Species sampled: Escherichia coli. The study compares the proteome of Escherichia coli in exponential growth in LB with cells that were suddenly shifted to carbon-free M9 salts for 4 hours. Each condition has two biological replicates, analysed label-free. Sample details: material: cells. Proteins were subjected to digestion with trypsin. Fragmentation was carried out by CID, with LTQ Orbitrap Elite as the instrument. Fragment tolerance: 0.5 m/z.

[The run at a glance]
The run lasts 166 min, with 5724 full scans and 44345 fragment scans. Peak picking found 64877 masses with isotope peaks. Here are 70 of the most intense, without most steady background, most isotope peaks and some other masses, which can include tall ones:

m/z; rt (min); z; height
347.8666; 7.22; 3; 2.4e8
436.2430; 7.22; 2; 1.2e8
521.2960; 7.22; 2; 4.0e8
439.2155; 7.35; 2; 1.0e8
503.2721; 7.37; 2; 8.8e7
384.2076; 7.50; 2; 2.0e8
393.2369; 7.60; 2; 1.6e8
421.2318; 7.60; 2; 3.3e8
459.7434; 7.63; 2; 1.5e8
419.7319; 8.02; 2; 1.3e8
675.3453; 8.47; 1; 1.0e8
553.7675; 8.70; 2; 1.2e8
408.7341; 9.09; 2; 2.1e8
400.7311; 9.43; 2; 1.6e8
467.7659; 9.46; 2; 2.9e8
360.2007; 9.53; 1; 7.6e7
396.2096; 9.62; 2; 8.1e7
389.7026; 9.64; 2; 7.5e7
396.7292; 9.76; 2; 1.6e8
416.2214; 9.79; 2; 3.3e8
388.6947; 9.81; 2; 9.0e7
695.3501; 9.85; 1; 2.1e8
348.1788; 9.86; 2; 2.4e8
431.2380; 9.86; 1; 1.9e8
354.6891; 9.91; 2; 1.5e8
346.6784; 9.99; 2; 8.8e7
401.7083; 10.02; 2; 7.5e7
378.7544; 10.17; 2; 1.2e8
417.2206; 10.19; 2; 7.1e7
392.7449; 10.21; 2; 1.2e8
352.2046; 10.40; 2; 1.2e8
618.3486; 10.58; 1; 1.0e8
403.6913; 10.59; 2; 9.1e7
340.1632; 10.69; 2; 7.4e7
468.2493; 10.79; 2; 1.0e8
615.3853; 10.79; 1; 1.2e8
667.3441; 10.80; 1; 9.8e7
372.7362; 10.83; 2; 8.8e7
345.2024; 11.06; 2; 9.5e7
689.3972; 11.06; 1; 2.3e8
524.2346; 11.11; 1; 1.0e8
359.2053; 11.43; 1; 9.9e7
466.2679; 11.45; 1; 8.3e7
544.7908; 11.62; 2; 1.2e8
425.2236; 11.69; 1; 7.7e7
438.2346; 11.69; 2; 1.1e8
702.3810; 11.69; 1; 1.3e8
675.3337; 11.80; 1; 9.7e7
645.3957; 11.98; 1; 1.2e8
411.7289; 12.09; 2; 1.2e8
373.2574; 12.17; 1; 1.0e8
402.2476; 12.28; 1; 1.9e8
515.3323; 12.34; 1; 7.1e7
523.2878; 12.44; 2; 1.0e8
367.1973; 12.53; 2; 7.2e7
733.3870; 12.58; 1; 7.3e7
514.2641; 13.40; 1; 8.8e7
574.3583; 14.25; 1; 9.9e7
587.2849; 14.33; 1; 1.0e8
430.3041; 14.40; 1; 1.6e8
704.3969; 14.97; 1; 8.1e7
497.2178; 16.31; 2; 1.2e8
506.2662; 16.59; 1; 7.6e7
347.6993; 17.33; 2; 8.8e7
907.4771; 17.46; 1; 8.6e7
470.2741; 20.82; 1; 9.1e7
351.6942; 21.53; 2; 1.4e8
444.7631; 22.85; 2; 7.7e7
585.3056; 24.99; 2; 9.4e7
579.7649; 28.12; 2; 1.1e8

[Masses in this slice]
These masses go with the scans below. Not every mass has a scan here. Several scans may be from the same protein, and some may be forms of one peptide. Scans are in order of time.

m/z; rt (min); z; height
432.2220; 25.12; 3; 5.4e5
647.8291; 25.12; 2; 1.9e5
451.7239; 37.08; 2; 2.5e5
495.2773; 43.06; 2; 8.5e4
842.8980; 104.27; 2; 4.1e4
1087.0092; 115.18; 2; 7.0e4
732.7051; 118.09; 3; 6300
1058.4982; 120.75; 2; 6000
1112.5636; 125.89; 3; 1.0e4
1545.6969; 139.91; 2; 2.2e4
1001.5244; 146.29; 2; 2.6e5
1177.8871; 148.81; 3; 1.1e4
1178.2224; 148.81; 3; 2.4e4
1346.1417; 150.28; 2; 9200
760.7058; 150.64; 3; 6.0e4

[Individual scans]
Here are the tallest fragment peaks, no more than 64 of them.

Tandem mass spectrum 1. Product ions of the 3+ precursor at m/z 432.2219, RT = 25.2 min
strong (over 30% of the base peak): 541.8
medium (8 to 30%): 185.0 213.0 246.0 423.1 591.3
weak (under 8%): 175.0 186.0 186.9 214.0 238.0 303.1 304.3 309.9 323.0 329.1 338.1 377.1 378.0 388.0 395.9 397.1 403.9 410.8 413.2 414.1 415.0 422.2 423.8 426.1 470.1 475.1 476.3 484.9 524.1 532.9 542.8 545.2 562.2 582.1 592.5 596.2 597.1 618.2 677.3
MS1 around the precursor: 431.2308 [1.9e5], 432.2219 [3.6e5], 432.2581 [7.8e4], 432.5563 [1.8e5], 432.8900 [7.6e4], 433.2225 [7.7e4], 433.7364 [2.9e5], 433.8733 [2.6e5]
Peptide call: IVNYKDSPAC(+57.02)K - near certain, 99%
Assignments: 185.0 a2 | 213.0 b2 | 246.0 b4(2+) | 475.1 y4 | 484.9 y8(2+) | 541.8 y9(2+) | 591.3 y10(2+)

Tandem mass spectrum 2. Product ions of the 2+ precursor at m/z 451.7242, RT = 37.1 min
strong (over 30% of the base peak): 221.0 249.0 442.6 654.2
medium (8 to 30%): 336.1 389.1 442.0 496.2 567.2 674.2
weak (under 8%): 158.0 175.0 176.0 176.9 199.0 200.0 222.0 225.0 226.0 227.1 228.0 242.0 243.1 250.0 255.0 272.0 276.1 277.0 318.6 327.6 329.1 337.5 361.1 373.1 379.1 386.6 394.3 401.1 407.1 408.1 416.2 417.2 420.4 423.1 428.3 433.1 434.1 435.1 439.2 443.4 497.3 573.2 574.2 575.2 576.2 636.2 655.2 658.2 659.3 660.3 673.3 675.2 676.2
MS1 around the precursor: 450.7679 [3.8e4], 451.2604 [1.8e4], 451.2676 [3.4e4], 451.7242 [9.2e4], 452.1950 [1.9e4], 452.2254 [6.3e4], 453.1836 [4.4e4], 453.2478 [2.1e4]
Peptide call: TFSAGYTR - near certain, 99%
Assignments: 175.0 y1 | 221.0 a2 | 249.0 b2 | 276.1 y2 | 336.1 b3 | 389.1 b4-H2O | 407.1 b4 | 408.1 b4 isotope | 439.2 y3 | 442.6 prec-H2O(2+) | 496.2 y4 | 497.3 y4 isotope | 567.2 y5 | 636.2 y6-H2O | 654.2 y6 | 655.2 y6 isotope

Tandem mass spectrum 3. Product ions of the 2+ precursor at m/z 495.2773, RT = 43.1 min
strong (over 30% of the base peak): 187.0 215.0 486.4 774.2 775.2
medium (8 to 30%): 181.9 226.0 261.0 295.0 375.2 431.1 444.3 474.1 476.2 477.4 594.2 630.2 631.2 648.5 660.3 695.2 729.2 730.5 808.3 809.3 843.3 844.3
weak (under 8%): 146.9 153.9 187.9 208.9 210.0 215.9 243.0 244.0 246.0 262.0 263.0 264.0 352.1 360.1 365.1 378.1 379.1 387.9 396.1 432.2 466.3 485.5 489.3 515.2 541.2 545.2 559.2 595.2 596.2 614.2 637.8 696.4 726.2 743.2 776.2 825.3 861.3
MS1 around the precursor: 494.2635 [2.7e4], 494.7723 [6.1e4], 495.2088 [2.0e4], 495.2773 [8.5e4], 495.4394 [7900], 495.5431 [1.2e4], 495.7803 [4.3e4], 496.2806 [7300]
Peptide call: TLNDAVEVK selected as M+1 - toss-up, 45%; or WTTQLVNK - long shot, 10%
Another sequence also explains some of the peaks.
Assignments under the best match: 146.9 y1 | 187.0 a2 | 215.0 b2 | 246.0 y2 | 375.2 y3 | 444.3 y8(2+) or b4 | 474.1 y4 | 515.2 b5 | 545.2 y5 | 596.2 b6-H2O | 614.2 b6 | 660.3 y6 | 726.2 b7-NH3 | 743.2 b7 | 774.2 y7 | 775.2 y7 isotope | 825.3 b8-NH3

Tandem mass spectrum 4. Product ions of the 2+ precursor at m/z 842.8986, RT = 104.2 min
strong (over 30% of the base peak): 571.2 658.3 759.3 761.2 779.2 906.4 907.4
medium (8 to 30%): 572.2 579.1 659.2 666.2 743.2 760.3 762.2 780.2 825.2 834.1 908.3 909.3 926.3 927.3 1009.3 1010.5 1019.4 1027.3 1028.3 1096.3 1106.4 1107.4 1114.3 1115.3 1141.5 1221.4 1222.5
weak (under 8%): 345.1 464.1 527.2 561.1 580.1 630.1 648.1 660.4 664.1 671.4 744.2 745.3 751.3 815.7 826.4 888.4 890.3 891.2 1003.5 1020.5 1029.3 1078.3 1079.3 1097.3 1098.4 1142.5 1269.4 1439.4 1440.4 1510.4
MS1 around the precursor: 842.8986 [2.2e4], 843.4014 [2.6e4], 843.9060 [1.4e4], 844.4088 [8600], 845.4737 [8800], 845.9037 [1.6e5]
Peptide call: N(+0.98)GYQDSLFTSPEVAR - very likely, 95%
Assignments: 345.1 y3 | 464.1 b4 | 561.1 b5-H2O | 571.2 y5 | 572.2 y5 isotope | 579.1 b5 | 580.1 b5 isotope | 648.1 b6-H2O | 658.3 y6 | 659.2 y6 isotope | 666.2 b6 or y12-H2O(2+) | 751.3 a7 | 759.3 y7 | 760.3 y7 isotope | 761.2 b7-H2O | 779.2 b7 | 780.2 b7 isotope | 834.1 prec-H2O(2+) | 888.4 y8-H2O | 906.4 y8 | 907.4 y8 isotope | 926.3 b8 | 927.3 b8 isotope | 1009.3 b9-H2O | 1019.4 y9 | 1020.5 y9 isotope | 1027.3 b9 | 1028.3 b9 isotope | 1096.3 b10-H2O | 1106.4 y10 | 1107.4 y10 isotope | 1114.3 b10 | 1115.3 b10 isotope | 1221.4 y11 | 1222.5 y11 isotope | 1439.4 b13 | 1440.4 b13 isotope | 1510.4 b14

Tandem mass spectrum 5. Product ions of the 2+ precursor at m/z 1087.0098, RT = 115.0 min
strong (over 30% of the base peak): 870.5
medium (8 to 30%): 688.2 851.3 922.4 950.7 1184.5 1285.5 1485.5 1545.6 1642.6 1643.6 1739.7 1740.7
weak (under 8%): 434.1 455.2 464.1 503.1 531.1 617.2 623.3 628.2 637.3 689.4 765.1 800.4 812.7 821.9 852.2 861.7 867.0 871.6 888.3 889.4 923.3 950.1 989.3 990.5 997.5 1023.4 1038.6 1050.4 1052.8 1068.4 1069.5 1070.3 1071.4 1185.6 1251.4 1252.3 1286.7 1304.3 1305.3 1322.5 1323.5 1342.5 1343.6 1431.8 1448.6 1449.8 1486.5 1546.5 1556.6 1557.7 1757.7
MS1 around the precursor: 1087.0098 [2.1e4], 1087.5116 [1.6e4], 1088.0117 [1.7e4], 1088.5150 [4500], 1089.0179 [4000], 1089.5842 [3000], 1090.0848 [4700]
Peptide call: SGEC(+57.02)PPPYTVYAYANSLQR - near certain, 99%
Assignments: 434.1 b4 | 531.1 b5 | 617.2 y5 | 628.2 b6 | 688.2 y6 | 689.4 y6 isotope | 821.9 y14(2+) | 851.3 y7 | 852.2 y7 isotope | 870.5 y15(2+) | 888.3 b8 | 889.4 b8 isotope | 922.4 y8 | 923.3 y8 isotope | 950.7 y16(2+) | 989.3 b9 | 1068.4 y9-NH3 | 1069.5 y9-NH3 isotope | 1184.5 y10 | 1185.6 y10 isotope | 1251.4 b11 | 1252.3 b11 isotope | 1285.5 y11 | 1286.7 y11 isotope | 1322.5 b12 | 1323.5 b12 isotope | 1448.6 y12 | 1449.8 y12 isotope | 1485.5 b13 | 1486.5 b13 isotope | 1545.6 y13 | 1546.5 y13 isotope | 1556.6 b14 | 1642.6 y14 | 1643.6 y14 isotope | 1739.7 y15 | 1740.7 y15 isotope | 1757.7 b16

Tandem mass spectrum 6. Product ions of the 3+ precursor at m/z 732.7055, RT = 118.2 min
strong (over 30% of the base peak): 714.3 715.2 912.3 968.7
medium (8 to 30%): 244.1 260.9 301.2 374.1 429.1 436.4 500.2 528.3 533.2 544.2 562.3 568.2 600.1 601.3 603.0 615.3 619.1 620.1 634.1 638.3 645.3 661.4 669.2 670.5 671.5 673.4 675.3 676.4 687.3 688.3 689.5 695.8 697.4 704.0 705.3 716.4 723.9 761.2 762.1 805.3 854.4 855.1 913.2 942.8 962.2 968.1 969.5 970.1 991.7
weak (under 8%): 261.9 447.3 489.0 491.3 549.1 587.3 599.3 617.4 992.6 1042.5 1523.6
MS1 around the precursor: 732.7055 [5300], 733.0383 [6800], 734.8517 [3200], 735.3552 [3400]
Peptide call: IM(+15.99)LDGEPYAVEASEFVKPGK - very likely, 90%
Assignments: 260.9 b2 | 301.2 y3 | 374.1 b3 | 429.1 y4 | 489.0 b4 | 528.3 y5 | 544.2 b10-H2O(2+) | 675.3 y6 or b6 | 761.2 y14(2+) or b14(2+) | 854.4 y16(2+) | 912.3 y17(2+) | 962.2 y9 | 968.7 y18(2+)

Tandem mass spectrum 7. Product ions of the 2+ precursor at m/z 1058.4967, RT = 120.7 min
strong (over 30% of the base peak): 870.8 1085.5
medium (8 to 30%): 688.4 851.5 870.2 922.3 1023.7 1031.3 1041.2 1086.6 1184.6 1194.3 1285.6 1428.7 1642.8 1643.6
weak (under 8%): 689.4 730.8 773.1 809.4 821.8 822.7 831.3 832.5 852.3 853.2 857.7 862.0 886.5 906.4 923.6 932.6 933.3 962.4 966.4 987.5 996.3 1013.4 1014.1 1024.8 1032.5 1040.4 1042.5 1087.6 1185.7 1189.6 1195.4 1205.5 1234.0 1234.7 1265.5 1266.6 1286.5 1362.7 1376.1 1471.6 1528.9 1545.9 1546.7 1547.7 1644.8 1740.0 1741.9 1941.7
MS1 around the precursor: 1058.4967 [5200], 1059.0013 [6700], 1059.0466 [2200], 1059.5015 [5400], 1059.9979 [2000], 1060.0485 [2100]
Compared with scan 5, the neutral mass is about 57.03 Da lighter. Shared peaks include scan 5's y6, y7, y10, y11, y13, y14, y15 and y15(2+). Moved by the same mass, divided by the ion's charge: scan 5's b8 to 831.3, b12 to 1265.5, b13 to 1428.7, y16(2+) to 922.3.
Peptide call: SGECPPPYTVYAYANSLQR - near certain, 99%
Assignments: 688.4 y6 | 689.4 y6 isotope | 831.3 b8 | 832.5 b8 isotope | 851.5 y7 | 852.3 y7 isotope | 870.8 y15(2+) | 922.3 y16(2+) | 1013.4 b10-H2O | 1031.3 b10 | 1085.5 y9 | 1086.6 y9 isotope | 1184.6 y10 | 1185.7 y10 isotope | 1265.5 b12 | 1266.6 b12 isotope | 1285.6 y11 | 1286.5 y11 isotope | 1428.7 b13 | 1471.6 a14 | 1545.9 y13 | 1642.8 y14 | 1643.6 y14 isotope | 1740.0 y15

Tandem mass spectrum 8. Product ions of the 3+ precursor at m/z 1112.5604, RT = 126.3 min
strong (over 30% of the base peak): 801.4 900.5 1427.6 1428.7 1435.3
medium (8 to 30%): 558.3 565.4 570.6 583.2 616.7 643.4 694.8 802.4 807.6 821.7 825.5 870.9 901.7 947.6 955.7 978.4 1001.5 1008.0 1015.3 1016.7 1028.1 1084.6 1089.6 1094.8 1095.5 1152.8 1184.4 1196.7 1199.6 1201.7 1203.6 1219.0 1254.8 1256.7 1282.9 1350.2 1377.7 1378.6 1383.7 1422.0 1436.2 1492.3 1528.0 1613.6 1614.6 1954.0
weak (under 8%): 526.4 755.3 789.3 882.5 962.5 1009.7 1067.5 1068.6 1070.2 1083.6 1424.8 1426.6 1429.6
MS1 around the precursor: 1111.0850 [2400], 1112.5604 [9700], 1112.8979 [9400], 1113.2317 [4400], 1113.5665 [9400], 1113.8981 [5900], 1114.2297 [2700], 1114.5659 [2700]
Peptide call: APLANN(+0.98)GSVLEQSTPNKWPEWDVPGGQLTTK - very likely, 95%
Assignments: 565.4 b6-NH3 | 801.4 y8 | 802.4 y8 isotope | 807.6 y14(2+) | 825.5 b9 | 870.9 y23(3+) | 882.5 y9-H2O | 900.5 y9 | 901.7 y9 isotope | 1015.3 y10 | 1067.5 b11 | 1199.6 y21(2+) | 1201.7 y11 | 1219.0 b22(2+) | 1377.7 y25(2+) | 1383.7 b14 | 1427.6 y13 | 1428.7 y13 isotope | 1435.3 y26(2+) | 1492.3 y27(2+) | 1528.0 y28(2+) | 1613.6 y14

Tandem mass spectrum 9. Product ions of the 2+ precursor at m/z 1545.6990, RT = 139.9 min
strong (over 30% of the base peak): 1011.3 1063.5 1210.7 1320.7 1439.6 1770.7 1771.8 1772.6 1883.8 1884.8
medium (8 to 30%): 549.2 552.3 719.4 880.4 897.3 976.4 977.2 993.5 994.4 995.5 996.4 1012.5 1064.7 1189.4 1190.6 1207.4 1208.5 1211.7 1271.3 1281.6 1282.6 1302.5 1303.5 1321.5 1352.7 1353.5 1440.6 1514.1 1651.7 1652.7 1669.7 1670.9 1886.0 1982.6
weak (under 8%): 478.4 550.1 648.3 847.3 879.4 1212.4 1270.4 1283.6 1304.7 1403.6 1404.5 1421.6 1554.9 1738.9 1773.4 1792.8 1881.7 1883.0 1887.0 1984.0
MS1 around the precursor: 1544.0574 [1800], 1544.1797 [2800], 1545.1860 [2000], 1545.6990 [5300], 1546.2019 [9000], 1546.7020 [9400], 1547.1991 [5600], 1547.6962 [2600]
Peptide call: MGTM(+15.99)DPTFNPVITDDSAAFSEQAVAAMEK - likely, 65%; or M(+15.99)GTMDPTFNPVITDDSAAFSEQAVAAMEK - long shot, 35%
The peaks do not settle the modification site.
Assignments under the best match: 549.2 y5 | 550.1 y5 isotope | 552.3 b5 | 648.3 y6 | 719.4 y7 | 847.3 y8 | 879.4 b8-H2O | 897.3 b8 | 976.4 y9 | 977.2 y9 isotope | 994.4 b9-NH3 | 995.5 b9-NH3 isotope | 1011.3 b9 | 1012.5 b9 isotope | 1063.5 y10 | 1064.7 y10 isotope | 1189.4 b11-H2O | 1190.6 b11-NH3 | 1207.4 b11 | 1208.5 b11 isotope | 1210.7 y11 | 1211.7 y11 isotope | 1281.6 y12 | 1282.6 y12 isotope | 1302.5 b12-H2O | 1303.5 b12-NH3 | 1304.7 b12-NH3 isotope | 1320.7 b12 | 1321.5 b12 isotope | 1352.7 y13 | 1403.6 b13-H2O | 1439.6 y14 | 1440.6 y14 isotope | 1651.7 b15 or y16-H2O | 1669.7 y16 | 1738.9 b16 | 1770.7 y17 | 1771.8 y17 isotope | 1792.8 b17-NH3 | 1883.8 y18 | 1884.8 y18 isotope

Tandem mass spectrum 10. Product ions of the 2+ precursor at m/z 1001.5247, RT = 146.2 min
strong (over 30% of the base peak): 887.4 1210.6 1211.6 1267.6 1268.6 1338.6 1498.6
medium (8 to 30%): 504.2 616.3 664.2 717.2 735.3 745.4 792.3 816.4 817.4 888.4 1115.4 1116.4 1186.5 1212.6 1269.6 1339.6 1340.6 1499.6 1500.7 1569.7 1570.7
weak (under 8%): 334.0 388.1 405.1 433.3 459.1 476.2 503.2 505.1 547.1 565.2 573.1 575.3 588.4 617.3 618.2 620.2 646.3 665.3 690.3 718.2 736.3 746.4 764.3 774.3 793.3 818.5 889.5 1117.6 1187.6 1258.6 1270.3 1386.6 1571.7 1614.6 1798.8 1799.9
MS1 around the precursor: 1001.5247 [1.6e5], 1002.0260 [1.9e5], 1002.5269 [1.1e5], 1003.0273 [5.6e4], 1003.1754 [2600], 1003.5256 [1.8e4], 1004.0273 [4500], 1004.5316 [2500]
Peptide call: FADVAC(+57.02)AGPLLAAELDALGK - near certain, 99%
Assignments: 334.0 b3 | 388.1 y4 | 405.1 a4 | 433.3 b4 | 476.2 a5 | 503.2 y5 | 504.2 b5 | 505.1 b5 isotope | 616.3 y6 | 617.3 y6 isotope | 664.2 b6 | 665.3 b6 isotope | 717.2 b7-H2O | 718.2 b7-H2O isotope | 735.3 b7 | 736.3 b7 isotope | 745.4 y7 | 746.4 y7 isotope | 764.3 a8 | 774.3 b8-H2O | 792.3 b8 | 793.3 b8 isotope | 816.4 y8 | 817.4 y8 isotope | 887.4 y9 | 888.4 y9 isotope | 1115.4 b11 | 1116.4 b11 isotope | 1186.5 b12 | 1187.6 b12 isotope | 1210.6 y12 | 1211.6 y12 isotope | 1267.6 y13 | 1268.6 y13 isotope | 1338.6 y14 | 1339.6 y14 isotope | 1386.6 b14 | 1498.6 y15 | 1569.7 y16 | 1570.7 y16 isotope | 1614.6 b16 | 1798.8 b18 | 1799.9 b18 isotope

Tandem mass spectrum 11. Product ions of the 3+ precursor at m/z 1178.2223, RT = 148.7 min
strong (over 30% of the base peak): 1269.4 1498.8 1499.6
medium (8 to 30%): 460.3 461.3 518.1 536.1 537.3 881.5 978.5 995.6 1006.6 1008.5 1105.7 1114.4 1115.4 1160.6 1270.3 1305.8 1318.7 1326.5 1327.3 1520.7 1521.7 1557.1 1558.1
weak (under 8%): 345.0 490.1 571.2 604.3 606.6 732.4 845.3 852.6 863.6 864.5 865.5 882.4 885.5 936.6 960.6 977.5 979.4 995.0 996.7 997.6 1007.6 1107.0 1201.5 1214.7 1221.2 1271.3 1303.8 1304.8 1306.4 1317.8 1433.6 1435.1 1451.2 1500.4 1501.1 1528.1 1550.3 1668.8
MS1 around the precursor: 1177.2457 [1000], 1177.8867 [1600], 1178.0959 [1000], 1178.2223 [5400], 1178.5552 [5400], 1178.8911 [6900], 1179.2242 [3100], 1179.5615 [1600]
Peptide call: MGTMDPTFNPVITDDSAAFSEQAVAAMEKELSK selected as M+1 - long shot, 35%; or MGTMDPTFNPVITDDSAAFSEQ(+0.98)AVAAMEKELSK - long shot, 30%; or MGTMDPTFN(+0.98)PVITDDSAAFSEQAVAAMEKELSK - long shot, 10%
Assignments under the best match: 518.1 b5-H2O | 536.1 b5 | 881.5 b8 | 882.4 b8 isotope | 977.5 b9-H2O | 978.5 b9-NH3 | 979.4 b9-NH3 isotope | 995.6 b9 | 996.7 b9 isotope | 1006.6 y9 or y19(2+) | 1105.7 y10 | 1114.4 b21(2+) or y21(2+) | 1115.4 y31(3+) | 1269.4 y24(2+) | 1326.5 y25(2+) | 1433.6 y13 | 1498.8 y28(2+) | 1520.7 b14 or y14

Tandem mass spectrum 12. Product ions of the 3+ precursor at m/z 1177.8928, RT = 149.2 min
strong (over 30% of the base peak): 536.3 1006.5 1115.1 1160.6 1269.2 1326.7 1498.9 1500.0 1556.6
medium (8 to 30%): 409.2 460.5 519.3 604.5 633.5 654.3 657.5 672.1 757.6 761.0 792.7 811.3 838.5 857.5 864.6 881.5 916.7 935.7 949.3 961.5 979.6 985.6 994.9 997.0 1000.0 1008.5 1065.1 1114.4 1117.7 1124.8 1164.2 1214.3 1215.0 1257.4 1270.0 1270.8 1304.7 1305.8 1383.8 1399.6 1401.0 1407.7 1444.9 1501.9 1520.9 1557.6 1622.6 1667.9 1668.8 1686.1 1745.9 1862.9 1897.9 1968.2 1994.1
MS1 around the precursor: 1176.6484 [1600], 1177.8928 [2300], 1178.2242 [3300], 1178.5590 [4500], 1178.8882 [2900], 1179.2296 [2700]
Peptide call: MGTMDPTFNPVITDDSAAFSEQAVAAMEKELSK - very likely, 90%
Assignments: 536.3 b5 | 604.5 y5 | 633.5 b6 or y18(3+) | 761.0 y14(2+) or b14(2+) | 864.6 y7 | 881.5 b8 | 935.7 y8 | 949.3 y18(2+) | 1214.3 b23(2+) | 1269.2 y24(2+) | 1304.7 b12 or y12 | 1498.9 y28(2+) | 1520.9 y14 or b14 | 1556.6 y29(2+) | 1667.9 y15 | 1668.8 y15 isotope

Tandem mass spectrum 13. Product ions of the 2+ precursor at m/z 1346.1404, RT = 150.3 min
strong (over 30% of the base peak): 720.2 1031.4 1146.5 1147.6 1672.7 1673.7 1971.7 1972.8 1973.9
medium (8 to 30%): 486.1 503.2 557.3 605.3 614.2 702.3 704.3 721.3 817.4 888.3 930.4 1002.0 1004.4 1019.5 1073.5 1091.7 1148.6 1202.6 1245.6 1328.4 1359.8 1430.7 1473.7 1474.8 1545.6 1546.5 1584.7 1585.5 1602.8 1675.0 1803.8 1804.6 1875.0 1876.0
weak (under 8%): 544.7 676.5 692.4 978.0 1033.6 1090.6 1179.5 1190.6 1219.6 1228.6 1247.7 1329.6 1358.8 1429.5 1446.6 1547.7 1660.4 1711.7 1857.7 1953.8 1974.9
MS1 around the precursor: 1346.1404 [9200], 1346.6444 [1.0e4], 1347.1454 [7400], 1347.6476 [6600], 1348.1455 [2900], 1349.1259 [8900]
Peptide call: DPVMNYPAMAQDLVDTLDAQQIDK - near certain, 99%
Assignments: 486.1 y4-NH3 | 503.2 y4 | 557.3 b5 | 614.2 y5-NH3 | 692.4 a6 | 702.3 y6 | 720.2 b6 | 721.3 b6 isotope | 817.4 y7 or b7 | 888.3 b8 | 930.4 y8 | 1019.5 b9 | 1031.4 y9 | 1073.5 b10-NH3 | 1090.6 b10 | 1146.5 y10 | 1147.6 y10 isotope | 1228.6 y11-NH3 | 1245.6 y11 | 1358.8 y12 | 1429.5 b13-NH3 | 1446.6 b13 | 1473.7 y13 | 1474.8 y13 isotope | 1545.6 b14 | 1546.5 b14 isotope | 1584.7 y14-NH3 | 1585.5 y14-NH3 isotope | 1660.4 b15 | 1672.7 y15 | 1673.7 y15 isotope | 1803.8 y16 | 1804.6 y16 isotope | 1875.0 y17 or b17 | 1953.8 y18-H2O | 1971.7 y18 | 1972.8 y18 isotope

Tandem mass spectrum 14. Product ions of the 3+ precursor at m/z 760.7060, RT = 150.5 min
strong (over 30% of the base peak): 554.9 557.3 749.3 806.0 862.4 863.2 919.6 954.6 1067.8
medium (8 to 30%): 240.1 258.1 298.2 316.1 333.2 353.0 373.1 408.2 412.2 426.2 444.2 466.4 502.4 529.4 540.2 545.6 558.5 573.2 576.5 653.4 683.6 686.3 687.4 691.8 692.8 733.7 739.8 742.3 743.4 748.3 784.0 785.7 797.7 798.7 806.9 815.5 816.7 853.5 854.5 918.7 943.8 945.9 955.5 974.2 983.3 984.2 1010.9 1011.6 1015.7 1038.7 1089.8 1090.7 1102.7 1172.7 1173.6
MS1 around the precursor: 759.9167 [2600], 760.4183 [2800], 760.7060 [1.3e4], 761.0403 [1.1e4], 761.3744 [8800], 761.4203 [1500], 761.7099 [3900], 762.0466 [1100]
Peptide call: none found

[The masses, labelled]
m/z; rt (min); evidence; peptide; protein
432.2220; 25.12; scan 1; IVNYKDSPAC(+57.02)K; agp
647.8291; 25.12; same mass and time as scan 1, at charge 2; IVNYKDSPAC(+57.02)K; agp
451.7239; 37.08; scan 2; TFSAGYTR; rnhA
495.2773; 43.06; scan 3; TLNDAVEVK selected as M+1 (only a guess); rplF, if the peptide is right
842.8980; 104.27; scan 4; N(+0.98)GYQDSLFTSPEVAR; agp
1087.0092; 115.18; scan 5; SGEC(+57.02)PPPYTVYAYANSLQR; agp
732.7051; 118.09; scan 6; IM(+15.99)LDGEPYAVEASEFVKPGK; efp
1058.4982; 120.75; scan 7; SGECPPPYTVYAYANSLQR; agp
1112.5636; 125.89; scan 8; APLANN(+0.98)GSVLEQSTPNKWPEWDVPGGQLTTK; agp
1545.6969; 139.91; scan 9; MGTM(+15.99)DPTFNPVITDDSAAFSEQAVAAMEK (site uncertain); agp
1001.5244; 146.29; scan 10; FADVAC(+57.02)AGPLLAAELDALGK; pgk
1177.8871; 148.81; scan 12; MGTMDPTFNPVITDDSAAFSEQAVAAMEKELSK; agp
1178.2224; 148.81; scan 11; MGTMDPTFNPVITDDSAAFSEQAVAAMEKELSK selected as M+1 (only a guess); agp, if the peptide is right
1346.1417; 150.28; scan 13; DPVMNYPAMAQDLVDTLDAQQIDK; ybfF
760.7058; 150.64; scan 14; unknown; -

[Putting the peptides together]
- Scans 1, 4, 5, 7, 8, 9 and 12: 6 peptides of Glucose-1-phosphatase (agp, P19926). These scans cover residues 44-74, 98-116, 142-174, 187-197 and 267-281 of its 413 residues. Scan 11 may belong here too.